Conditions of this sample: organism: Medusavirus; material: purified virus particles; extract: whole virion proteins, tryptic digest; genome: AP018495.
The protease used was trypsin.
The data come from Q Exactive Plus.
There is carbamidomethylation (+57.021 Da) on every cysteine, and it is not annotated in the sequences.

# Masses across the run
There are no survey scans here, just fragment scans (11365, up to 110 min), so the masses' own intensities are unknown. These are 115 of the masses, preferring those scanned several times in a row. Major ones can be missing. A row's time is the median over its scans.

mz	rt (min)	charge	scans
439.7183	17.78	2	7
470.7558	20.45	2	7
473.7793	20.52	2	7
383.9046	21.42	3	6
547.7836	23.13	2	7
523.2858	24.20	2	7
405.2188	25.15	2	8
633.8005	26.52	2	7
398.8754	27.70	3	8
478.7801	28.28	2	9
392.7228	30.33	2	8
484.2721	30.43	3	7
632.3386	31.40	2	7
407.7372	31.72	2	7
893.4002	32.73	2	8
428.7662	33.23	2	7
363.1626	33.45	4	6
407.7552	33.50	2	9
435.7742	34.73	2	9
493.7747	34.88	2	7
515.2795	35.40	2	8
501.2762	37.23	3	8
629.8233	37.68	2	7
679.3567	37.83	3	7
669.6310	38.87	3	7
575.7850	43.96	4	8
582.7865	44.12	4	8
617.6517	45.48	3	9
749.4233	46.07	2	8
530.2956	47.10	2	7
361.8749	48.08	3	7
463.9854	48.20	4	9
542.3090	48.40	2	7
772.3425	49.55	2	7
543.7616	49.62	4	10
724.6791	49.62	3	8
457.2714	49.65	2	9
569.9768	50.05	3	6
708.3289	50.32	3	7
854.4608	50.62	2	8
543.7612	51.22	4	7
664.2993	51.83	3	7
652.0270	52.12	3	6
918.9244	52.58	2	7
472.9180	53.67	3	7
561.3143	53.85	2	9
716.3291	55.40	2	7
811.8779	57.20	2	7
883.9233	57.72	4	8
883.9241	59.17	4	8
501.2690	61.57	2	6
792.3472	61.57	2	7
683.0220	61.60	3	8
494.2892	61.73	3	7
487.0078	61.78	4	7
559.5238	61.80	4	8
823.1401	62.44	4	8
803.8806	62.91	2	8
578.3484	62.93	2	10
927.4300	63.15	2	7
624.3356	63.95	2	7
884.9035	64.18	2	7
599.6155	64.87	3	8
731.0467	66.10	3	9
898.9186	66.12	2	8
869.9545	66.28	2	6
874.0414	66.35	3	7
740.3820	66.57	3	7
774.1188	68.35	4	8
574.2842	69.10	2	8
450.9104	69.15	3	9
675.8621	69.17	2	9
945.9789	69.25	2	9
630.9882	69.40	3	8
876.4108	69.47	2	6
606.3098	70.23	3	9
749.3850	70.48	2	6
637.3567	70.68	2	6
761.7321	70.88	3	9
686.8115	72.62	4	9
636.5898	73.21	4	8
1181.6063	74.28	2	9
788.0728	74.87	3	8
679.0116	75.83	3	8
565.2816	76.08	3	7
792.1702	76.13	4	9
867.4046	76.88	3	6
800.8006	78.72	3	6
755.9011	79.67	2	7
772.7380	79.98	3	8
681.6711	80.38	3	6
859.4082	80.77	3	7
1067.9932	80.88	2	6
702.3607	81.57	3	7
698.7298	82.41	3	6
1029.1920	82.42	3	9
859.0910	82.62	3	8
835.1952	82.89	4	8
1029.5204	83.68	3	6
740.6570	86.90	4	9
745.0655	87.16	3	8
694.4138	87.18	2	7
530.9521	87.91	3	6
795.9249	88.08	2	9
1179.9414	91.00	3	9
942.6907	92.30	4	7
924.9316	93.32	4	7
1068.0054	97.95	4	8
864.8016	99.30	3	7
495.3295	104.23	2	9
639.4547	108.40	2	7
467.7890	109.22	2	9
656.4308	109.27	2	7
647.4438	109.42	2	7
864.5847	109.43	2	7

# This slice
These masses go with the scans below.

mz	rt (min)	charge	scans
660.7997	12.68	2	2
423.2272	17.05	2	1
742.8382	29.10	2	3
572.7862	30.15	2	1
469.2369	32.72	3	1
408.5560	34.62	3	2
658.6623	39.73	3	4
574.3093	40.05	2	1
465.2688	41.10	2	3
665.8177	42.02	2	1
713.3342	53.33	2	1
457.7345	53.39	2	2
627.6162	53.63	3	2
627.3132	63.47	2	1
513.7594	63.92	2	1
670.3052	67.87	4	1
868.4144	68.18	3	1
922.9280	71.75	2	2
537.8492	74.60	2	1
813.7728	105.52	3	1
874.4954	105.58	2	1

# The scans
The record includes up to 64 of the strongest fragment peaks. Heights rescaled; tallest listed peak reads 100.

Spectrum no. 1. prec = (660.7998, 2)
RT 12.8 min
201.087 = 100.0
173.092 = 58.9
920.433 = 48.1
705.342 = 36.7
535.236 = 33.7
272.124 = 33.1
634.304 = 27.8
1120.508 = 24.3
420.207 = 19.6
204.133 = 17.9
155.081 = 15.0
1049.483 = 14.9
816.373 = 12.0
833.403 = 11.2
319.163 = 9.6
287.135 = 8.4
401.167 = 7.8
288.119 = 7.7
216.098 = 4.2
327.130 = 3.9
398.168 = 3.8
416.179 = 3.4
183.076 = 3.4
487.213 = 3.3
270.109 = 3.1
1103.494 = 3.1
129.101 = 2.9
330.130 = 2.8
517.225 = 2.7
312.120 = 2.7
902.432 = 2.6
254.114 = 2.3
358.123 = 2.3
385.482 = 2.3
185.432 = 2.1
Interpretation: AEAESQAVDTDGK, probability 99%
Peak annotations:
204.133 y2 +GK
319.163 y3 +D
420.207 y4 +T
535.236 y5 +D
634.304 y6 +V
705.342 y7 +A
833.403 y8 +Q
920.433 y9 +S
1049.483 y10 +E
1120.508 y11 +A
201.087 b2 +AE
272.124 b3 +A
401.167 b4 +E
129.101 y1-H2O
517.225 y5-H2O
816.373 y8-NH3
1103.494 y11-NH3
183.076 b2-H2O
254.114 b3-H2O
173.092 a2
216.098 internal SQ
270.109 internal AES-H2O
287.135 internal SQA
288.119 internal AES
312.120 internal EAE-H2O
330.130 internal EAE
416.179 internal AESQ

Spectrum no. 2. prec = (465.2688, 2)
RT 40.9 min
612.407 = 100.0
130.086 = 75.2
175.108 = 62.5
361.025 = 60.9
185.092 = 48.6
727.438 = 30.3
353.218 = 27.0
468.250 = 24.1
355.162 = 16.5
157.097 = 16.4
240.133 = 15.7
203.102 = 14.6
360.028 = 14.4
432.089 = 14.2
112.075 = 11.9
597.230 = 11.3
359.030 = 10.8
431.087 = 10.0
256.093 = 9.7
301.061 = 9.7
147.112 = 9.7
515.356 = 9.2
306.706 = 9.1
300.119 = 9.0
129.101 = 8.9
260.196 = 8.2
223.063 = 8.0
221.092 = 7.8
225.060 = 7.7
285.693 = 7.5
Interpretation: TTDPAALLK, probability 99%
Peak annotations:
147.112 y1 +K
260.196 y2 +L
515.356 y5 +AAL
612.407 y6 +P
306.706 y6^2+
727.438 y7 +D
203.102 b2 +TT
129.101 y1-H2O
130.086 y1-NH3
185.092 b2-H2O
300.119 b3-H2O
175.108 a2
240.133 internal PAA
353.218 internal PAAL
355.162 internal DPAA

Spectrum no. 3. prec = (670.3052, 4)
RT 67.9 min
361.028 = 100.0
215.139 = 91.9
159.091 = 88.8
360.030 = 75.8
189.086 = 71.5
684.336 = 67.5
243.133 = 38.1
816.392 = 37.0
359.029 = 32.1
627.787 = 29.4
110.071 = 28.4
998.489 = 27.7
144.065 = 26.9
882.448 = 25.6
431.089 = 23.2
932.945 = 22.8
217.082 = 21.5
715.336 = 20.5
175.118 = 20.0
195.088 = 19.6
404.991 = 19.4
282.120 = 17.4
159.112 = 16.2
Interpretation: DTWSGHMPDNGLLSVDHTTEFYR, probability 90%
Peak annotations:
175.118 y1 +R
243.133 y3^2+ +FY
715.336 y5 +TE
816.392 y6 +T
627.787 y10^2+
684.336 y11^2+ +L
217.082 b2 +DT
189.086 a2
195.088 internal GH
282.120 internal SGH
110.071 imm(H)
159.091 imm(W)

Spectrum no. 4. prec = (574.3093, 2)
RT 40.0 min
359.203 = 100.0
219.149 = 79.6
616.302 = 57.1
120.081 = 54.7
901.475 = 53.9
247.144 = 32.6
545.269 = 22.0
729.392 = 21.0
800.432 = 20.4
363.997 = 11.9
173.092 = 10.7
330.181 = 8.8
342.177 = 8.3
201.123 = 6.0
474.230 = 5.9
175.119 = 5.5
Interpretation: FVTALAADPSR, probability 99%
Peak annotations:
175.119 y1 +R
359.203 y3 +PS
474.230 y4 +D
545.269 y5 +A
616.302 y6 +A
729.392 y7 +L
800.432 y8 +A
901.475 y9 +T
247.144 b2 +FV
342.177 y3-NH3
330.181 b3-H2O
219.149 a2
173.092 internal TA
201.123 internal VT
120.081 imm(F)

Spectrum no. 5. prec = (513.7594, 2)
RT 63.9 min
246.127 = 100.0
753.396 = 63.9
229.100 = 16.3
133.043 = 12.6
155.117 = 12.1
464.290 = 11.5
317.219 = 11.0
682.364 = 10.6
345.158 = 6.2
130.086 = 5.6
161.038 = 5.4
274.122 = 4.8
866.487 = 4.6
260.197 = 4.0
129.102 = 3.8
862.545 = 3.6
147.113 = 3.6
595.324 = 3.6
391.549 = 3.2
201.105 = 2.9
Interpretation: CLASMFGIK, probability 99%
Peak annotations:
147.113 y1 +K
260.197 y2 +I
317.219 y3 +G
464.290 y4 +F
595.324 y5 +M
682.364 y6 +S
753.396 y7 +A
866.487 y8 +L
274.122 b2 +CL
345.158 b3 +A
129.102 y1-H2O
130.086 y1-NH3
133.043 a1
246.127 a2

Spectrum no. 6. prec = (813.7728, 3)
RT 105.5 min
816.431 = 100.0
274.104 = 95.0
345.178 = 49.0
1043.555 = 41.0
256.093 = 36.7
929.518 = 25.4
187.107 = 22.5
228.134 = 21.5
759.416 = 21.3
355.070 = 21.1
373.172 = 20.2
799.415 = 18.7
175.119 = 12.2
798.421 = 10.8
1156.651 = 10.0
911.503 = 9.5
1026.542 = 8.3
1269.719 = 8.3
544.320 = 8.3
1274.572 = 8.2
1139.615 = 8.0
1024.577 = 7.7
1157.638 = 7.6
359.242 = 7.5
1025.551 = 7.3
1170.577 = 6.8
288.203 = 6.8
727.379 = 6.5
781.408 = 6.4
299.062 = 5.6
Interpretation: ASDVPGTLLNMALLNLGNTNAALR, probability 99%
Peak annotations:
175.119 y1 +R
288.203 y2 +L
359.242 y3 +A
544.320 y5 +NA
759.416 y7 +NT
816.431 y8 +G
929.518 y9 +L
1043.555 y10 +N
1156.651 y11 +L
1269.719 y12 +L
274.104 b3 +ASD
373.172 b4 +V
1170.577 b12
798.421 y8-H2O
799.415 y8-NH3
911.503 y9-H2O
1025.551 y10-H2O
1026.542 y10-NH3
1139.615 y11-NH3
256.093 b3-H2O
345.178 a4
228.134 internal LN

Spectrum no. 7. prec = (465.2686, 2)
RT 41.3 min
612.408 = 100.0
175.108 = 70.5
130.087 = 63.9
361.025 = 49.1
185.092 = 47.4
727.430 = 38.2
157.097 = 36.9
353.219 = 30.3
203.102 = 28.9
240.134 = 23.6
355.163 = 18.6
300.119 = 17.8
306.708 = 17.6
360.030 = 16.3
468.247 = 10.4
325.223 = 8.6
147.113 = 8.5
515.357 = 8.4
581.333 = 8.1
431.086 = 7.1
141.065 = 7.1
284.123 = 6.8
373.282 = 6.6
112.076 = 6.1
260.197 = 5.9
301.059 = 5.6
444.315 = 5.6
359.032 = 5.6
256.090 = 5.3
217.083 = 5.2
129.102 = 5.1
Same precursor as scan 2 and at about the same time. The peaks in common include scan 2's b2, y1, y2, y5, y6, y6^2+ and y7.
Interpretation: TTDPAALLK, probability 99%
Peak annotations:
147.113 y1 +K
260.197 y2 +L
373.282 y3 +L
444.315 y4 +A
515.357 y5 +A
612.408 y6 +P
306.708 y6^2+
727.430 y7 +D
203.102 b2 +TT
129.102 y1-H2O
130.087 y1-NH3
185.092 b2-H2O
300.119 b3-H2O
175.108 a2
217.083 internal TD
240.134 internal PAA
284.123 internal DPA
353.219 internal PAAL
355.163 internal DPAA

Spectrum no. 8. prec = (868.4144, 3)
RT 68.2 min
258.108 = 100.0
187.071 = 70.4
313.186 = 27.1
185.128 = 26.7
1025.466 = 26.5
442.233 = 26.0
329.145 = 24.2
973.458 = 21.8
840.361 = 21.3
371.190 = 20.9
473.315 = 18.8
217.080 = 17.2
Interpretation: GEAIALGIAQMSTADMASCDHGVVAK, probability 60%
Peak annotations:
840.361 y16^2+
187.071 b2 +GE
258.108 b3 +A
371.190 b4 +I
442.233 b5 +A
1025.466 y10-H2O
185.128 internal AI
313.186 internal IAQ

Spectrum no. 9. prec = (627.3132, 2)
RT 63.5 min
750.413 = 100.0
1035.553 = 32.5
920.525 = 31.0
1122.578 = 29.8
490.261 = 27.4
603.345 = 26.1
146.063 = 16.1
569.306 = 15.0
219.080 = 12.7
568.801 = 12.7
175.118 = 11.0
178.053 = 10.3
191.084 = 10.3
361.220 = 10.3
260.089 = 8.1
Interpretation: MSDGLFLESVR, probability 99%
Peak annotations:
175.118 y1 +R
361.220 y3 +SV
490.261 y4 +E
603.345 y5 +L
750.413 y6 +F
920.525 y8 +GL
1035.553 y9 +D
1122.578 y10 +S
219.080 b2 +MS
191.084 a2
260.089 internal SDG

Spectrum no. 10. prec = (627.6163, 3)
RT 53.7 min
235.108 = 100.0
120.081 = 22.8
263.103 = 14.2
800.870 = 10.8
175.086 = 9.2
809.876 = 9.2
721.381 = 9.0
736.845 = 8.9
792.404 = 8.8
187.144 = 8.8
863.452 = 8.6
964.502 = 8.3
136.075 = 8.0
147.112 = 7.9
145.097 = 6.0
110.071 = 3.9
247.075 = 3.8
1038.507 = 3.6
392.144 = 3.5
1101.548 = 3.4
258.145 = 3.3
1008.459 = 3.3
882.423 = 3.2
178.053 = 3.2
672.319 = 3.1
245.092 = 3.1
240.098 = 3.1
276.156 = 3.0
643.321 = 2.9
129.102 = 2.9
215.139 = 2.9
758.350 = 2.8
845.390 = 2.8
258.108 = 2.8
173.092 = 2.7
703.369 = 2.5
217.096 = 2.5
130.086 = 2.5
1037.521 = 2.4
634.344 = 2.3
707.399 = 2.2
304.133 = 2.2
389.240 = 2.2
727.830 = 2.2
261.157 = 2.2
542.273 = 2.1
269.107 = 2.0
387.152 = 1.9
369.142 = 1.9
Interpretation: DFEQEMHTAASSSALEK, probability 99%
Peak annotations:
147.112 y1 +K
276.156 y2 +E
389.240 y3 +L
634.344 y6 +SSA
721.381 y7 +S
792.404 y8 +A
863.452 y9 +A
964.502 y10 +T
1101.548 y11 +H
809.876 y15^2+
263.103 b2 +DF
392.144 b3 +E
129.102 y1-H2O
130.086 y1-NH3
258.145 y2-H2O
703.369 y7-H2O
542.273 y11-H2O^2+
672.319 y13-H2O^2+
736.845 y14-NH3^2+
800.870 y15-H2O^2+
245.092 b2-H2O
235.108 a2
145.097 internal TA-CO
173.092 internal TA
240.098 internal EQ-H2O
258.108 internal EQ
269.107 internal MH
369.142 internal EQE-H2O
387.152 internal EQE
110.071 imm(H)
120.081 imm(F)

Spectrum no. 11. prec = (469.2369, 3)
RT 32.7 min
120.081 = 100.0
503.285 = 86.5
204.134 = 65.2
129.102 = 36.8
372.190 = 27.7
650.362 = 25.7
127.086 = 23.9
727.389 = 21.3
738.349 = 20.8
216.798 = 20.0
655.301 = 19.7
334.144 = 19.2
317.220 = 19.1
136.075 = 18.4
Interpretation: KENPDATFGELGK, probability 99%
Peak annotations:
204.134 y2 +GK
317.220 y3 +L
503.285 y5 +GE
650.362 y6 +F
372.190 b3 +KEN
655.301 b6 +PDA
129.102 y1-H2O
738.349 b7-H2O
334.144 internal FGE
120.081 imm(F)

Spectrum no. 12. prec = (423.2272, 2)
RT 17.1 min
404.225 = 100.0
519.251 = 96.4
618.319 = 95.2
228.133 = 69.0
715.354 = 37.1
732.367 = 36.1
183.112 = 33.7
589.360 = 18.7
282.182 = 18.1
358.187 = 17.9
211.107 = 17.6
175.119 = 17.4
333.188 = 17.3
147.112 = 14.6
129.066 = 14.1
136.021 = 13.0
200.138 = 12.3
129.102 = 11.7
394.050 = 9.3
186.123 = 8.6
Interpretation: LNVDAASR, probability 99%
Peak annotations:
175.119 y1 +R
333.188 y3 +AS
404.225 y4 +A
519.251 y5 +D
618.319 y6 +V
732.367 y7 +N
228.133 b2 +LN
211.107 b2-NH3
200.138 a2

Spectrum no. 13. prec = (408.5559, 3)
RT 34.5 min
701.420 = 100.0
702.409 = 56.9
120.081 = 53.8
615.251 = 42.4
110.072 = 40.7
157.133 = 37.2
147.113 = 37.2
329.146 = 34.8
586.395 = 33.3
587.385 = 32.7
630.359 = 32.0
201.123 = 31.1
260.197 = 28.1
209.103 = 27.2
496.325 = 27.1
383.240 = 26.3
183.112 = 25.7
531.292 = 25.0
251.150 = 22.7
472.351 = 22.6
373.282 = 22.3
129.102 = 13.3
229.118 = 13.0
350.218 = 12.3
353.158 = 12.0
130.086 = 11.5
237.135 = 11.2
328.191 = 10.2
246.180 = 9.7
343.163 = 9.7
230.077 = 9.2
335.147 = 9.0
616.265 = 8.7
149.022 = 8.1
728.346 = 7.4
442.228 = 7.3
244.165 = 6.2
Interpretation: HAGSFDIIHVK, probability 99%
Peak annotations:
147.113 y1 +K
246.180 y2 +V
383.240 y3 +H
496.325 y4 +I
209.103 b2 +HA
353.158 b4 +GS
615.251 b6 +FD
728.346 b7 +I
129.102 y1-H2O
130.086 y1-NH3
335.147 b4-H2O
350.218 internal IHV
110.072 imm(H)
120.081 imm(F)

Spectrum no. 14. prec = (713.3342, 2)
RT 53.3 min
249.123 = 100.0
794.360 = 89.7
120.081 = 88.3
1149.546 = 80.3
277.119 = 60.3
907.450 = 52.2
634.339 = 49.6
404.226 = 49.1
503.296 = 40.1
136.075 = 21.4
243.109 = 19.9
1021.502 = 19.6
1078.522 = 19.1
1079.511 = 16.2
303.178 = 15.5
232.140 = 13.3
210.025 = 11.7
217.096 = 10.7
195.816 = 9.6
Interpretation: FEAGNLCMVTAGR, probability 99%
Peak annotations:
232.140 y2 +GR
303.178 y3 +A
404.226 y4 +T
503.296 y5 +V
634.339 y6 +M
794.360 y7 +C
907.450 y8 +L
1021.502 y9 +N
1078.522 y10 +G
1149.546 y11 +A
277.119 b2 +FE
249.123 a2
243.109 internal AGN
120.081 imm(F)

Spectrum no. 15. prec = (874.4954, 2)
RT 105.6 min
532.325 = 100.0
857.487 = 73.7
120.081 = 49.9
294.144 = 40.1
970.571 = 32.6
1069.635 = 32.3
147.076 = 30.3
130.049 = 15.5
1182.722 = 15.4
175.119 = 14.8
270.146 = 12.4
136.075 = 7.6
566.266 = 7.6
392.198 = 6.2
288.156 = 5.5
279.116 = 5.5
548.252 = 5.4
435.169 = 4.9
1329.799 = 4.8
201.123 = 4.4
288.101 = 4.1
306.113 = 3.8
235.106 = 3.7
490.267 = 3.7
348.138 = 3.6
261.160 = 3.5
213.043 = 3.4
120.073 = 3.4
Interpretation: LSSMFIVIPIDPFIR, probability 99%
Peak annotations:
175.119 y1 +R
532.325 y4 +PFI
857.487 y7 +PID
970.571 y8 +I
1069.635 y9 +V
1182.722 y10 +I
1329.799 y11 +F
201.123 b2 +LS
288.156 b3 +S
566.266 b5 +MF
270.146 b3-H2O
548.252 b5-H2O
261.160 internal FI
279.116 internal MF
288.101 internal SSM-H2O
306.113 internal SSM
392.198 internal MFI
120.081 imm(F)

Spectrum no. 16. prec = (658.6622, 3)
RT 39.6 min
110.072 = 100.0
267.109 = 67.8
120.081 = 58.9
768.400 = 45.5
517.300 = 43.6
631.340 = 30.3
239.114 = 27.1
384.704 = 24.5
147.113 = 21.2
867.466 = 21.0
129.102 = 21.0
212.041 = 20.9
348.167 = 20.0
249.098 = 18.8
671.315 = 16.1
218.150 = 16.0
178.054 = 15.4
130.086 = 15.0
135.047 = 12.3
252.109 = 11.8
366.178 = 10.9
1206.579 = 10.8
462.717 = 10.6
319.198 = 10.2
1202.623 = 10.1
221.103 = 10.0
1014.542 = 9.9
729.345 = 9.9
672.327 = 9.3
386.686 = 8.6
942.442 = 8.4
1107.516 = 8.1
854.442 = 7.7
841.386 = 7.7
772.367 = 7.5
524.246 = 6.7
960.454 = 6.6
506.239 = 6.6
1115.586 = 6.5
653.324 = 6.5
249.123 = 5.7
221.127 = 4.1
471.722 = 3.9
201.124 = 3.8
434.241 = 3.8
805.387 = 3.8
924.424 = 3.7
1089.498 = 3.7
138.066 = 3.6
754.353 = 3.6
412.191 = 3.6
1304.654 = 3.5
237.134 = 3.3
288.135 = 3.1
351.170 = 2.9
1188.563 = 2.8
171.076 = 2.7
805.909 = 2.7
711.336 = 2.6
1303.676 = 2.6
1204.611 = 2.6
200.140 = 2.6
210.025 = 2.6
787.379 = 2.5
Interpretation: HEVGTFTSTFVHNPTTAK, probability 99%
Peak annotations:
147.113 y1 +K
218.150 y2 +A
319.198 y3 +T
517.300 y5 +PT
631.340 y6 +N
768.400 y7 +H
384.704 y7^2+
867.466 y8 +V
434.241 y8^2+
1014.542 y9 +F
1115.586 y10 +T
1202.623 y11 +S
1303.676 y12 +T
854.442 y16^2+
267.109 b2 +HE
366.178 b3 +V
524.246 b5 +GT
671.315 b6 +F
772.367 b7 +T
386.686 b7^2+
960.454 b9 +ST
1107.516 b10 +F
1206.579 b11 +V
672.327 b12^2+ +H
729.345 b13^2+ +N
129.102 y1-H2O
130.086 y1-NH3
200.140 y2-H2O
201.124 y2-NH3
249.098 b2-H2O
348.167 b3-H2O
506.239 b5-H2O
754.353 b7-H2O
841.386 b8-H2O
942.442 b9-H2O
471.722 b9-H2O^2+
1089.498 b10-H2O
1188.563 b11-H2O
239.114 a2
221.127 internal TF-CO
237.134 internal VH
249.123 internal TF
252.109 internal HN
110.072 imm(H)
120.081 imm(F)

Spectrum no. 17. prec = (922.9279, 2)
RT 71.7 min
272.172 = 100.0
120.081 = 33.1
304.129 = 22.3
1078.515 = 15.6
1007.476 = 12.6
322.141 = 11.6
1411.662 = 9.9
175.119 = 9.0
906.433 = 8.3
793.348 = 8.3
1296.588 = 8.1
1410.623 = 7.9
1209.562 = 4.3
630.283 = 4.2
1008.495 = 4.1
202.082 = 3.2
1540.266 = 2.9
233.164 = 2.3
Interpretation: SSFINSMATLYNEDPR, probability 99%
Peak annotations:
175.119 y1 +R
272.172 y2 +P
630.283 y5 +NED
793.348 y6 +Y
906.433 y7 +L
1007.476 y8 +T
1078.515 y9 +A
1209.562 y10 +M
1296.588 y11 +S
1410.623 y12 +N
322.141 b3 +SSF
304.129 b3-H2O
202.082 internal NS
120.081 imm(F)

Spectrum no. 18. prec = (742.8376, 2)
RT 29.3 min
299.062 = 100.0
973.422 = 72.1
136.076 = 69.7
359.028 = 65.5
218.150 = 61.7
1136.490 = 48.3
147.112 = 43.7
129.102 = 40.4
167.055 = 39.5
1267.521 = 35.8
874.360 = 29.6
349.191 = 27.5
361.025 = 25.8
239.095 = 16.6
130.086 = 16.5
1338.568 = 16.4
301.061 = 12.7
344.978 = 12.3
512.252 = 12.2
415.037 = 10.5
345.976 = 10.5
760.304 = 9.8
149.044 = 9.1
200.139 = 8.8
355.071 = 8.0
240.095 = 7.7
Interpretation: (+42.01)-SSEREENVYMAK, probability 99%
Peak annotations:
147.112 y1 +K
218.150 y2 +A
349.191 y3 +M
512.252 y4 +Y
760.304 b6
874.360 b7 +N
973.422 b8 +V
1136.490 b9 +Y
1267.521 b10 +M
1338.568 b11 +A
129.102 y1-H2O
130.086 y1-NH3
200.139 y2-H2O
136.076 imm(Y)

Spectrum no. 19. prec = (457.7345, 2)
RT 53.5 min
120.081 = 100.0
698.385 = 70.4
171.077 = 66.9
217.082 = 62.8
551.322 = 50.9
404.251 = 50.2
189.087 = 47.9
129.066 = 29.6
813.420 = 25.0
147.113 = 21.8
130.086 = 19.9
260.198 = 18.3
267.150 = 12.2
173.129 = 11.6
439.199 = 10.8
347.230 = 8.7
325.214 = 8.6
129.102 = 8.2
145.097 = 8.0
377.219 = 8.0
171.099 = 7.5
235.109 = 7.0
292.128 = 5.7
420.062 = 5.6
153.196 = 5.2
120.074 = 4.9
Interpretation: TDFFGSIK, probability 99%
Peak annotations:
147.113 y1 +K
260.198 y2 +I
347.230 y3 +S
404.251 y4 +G
551.322 y5 +F
698.385 y6 +F
813.420 y7 +D
217.082 b2 +TD
129.102 y1-H2O
130.086 y1-NH3
189.087 a2
292.128 internal FGS
439.199 internal FFGS
120.081 imm(F)

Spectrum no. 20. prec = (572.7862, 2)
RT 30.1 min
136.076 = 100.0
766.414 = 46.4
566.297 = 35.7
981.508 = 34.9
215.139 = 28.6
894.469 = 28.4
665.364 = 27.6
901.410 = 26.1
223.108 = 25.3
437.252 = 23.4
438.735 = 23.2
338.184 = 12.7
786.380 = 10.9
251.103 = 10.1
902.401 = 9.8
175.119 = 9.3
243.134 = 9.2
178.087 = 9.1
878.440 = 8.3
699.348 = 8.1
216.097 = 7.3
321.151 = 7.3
Interpretation: YSQTVEVYR, probability 99%
Peak annotations:
175.119 y1 +R
338.184 y2 +Y
437.252 y3 +V
566.297 y4 +E
665.364 y5 +V
766.414 y6 +T
894.469 y7 +Q
981.508 y8 +S
251.103 b2 +YS
321.151 y2-NH3
438.735 y7-H2O^2+
223.108 a2
216.097 internal SQ
136.076 imm(Y)

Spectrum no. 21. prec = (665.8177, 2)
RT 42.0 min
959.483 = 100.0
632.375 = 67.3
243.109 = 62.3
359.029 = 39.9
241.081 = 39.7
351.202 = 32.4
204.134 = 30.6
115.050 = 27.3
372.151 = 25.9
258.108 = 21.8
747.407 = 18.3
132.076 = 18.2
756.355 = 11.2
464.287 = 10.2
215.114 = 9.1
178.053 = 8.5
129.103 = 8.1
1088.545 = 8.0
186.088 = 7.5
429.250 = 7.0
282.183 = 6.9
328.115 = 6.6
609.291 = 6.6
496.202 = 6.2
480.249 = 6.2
Interpretation: GGQEPDDPALFGK, probability 99%
Peak annotations:
204.134 y2 +GK
351.202 y3 +F
464.287 y4 +L
632.375 y6 +PA
747.407 y7 +D
959.483 y9 +PD
480.249 y9^2+
115.050 b2 +GG
243.109 b3 +Q
372.151 b4 +E
129.103 y1-H2O
215.114 a3
186.088 internal GQ
258.108 internal QE
282.183 internal PAL
328.115 internal PDD
429.250 internal PALF
496.202 internal PDDPA
609.291 internal PDDPAL

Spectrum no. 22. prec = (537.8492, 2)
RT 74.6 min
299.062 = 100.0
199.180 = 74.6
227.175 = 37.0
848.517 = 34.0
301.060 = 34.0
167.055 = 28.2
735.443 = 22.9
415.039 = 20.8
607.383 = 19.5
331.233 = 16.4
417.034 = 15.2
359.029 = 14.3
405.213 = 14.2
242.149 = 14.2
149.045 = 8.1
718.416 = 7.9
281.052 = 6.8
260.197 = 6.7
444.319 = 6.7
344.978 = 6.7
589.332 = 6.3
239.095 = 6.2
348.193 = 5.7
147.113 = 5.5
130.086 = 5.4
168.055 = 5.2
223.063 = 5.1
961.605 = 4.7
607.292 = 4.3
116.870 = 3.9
Interpretation: LLLQYLALK, probability 99%
Peak annotations:
147.113 y1 +K
260.197 y2 +L
331.233 y3 +A
444.319 y4 +L
607.383 y5 +Y
735.443 y6 +Q
848.517 y7 +L
961.605 y8 +L
227.175 b2 +LL
130.086 y1-NH3
718.416 y6-NH3
199.180 a2
242.149 internal LQ
348.193 internal YLA
405.213 internal LQY

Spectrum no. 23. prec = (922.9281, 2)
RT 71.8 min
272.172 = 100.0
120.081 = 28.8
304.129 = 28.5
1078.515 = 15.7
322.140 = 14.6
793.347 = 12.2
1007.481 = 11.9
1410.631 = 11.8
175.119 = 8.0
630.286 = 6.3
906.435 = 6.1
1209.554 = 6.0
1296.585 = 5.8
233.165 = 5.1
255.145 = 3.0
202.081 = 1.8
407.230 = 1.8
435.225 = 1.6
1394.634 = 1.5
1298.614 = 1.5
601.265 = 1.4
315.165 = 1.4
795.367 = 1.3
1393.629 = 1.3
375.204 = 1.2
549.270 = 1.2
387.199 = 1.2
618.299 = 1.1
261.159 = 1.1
Same precursor as scan 17 and at about the same time. The peaks in common include that scan's y5, y6, y7, y8, y9, y10, y11 and y12.
Interpretation: SSFINSMATLYNEDPR, probability 99%
Peak annotations:
175.119 y1 +R
272.172 y2 +P
387.199 y3 +D
630.286 y5 +NE
793.347 y6 +Y
906.435 y7 +L
1007.481 y8 +T
1078.515 y9 +A
1209.554 y10 +M
1296.585 y11 +S
1410.631 y12 +N
322.140 b3 +SSF
435.225 b4 +I
549.270 b5 +N
255.145 y2-NH3
304.129 b3-H2O
407.230 a4
202.081 internal NS
233.165 internal FI-CO
261.159 internal FI
315.165 internal INS
375.204 internal FIN
120.081 imm(F)

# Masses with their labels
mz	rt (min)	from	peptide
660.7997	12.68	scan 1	AEAESQAVDTDGK
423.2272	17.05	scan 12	LNVDAASR
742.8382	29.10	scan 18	(+42.01)-SSEREENVYMAK
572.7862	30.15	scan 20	YSQTVEVYR
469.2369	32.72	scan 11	KENPDATFGELGK
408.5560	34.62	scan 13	HAGSFDIIHVK
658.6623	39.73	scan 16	HEVGTFTSTFVHNPTTAK
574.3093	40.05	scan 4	FVTALAADPSR
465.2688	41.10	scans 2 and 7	TTDPAALLK
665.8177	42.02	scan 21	GGQEPDDPALFGK
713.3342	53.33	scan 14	FEAGNLCMVTAGR
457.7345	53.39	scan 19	TDFFGSIK
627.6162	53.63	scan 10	DFEQEMHTAASSSALEK
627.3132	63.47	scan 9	MSDGLFLESVR
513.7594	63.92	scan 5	CLASMFGIK
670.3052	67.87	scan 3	DTWSGHMPDNGLLSVDHTTEFYR
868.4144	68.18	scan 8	GEAIALGIAQMSTADMASCDHGVVAK (uncertain)
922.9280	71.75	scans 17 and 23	SSFINSMATLYNEDPR
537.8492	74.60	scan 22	LLLQYLALK
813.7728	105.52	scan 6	ASDVPGTLLNMALLNLGNTNAALR
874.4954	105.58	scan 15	LSSMFIVIPIDPFIR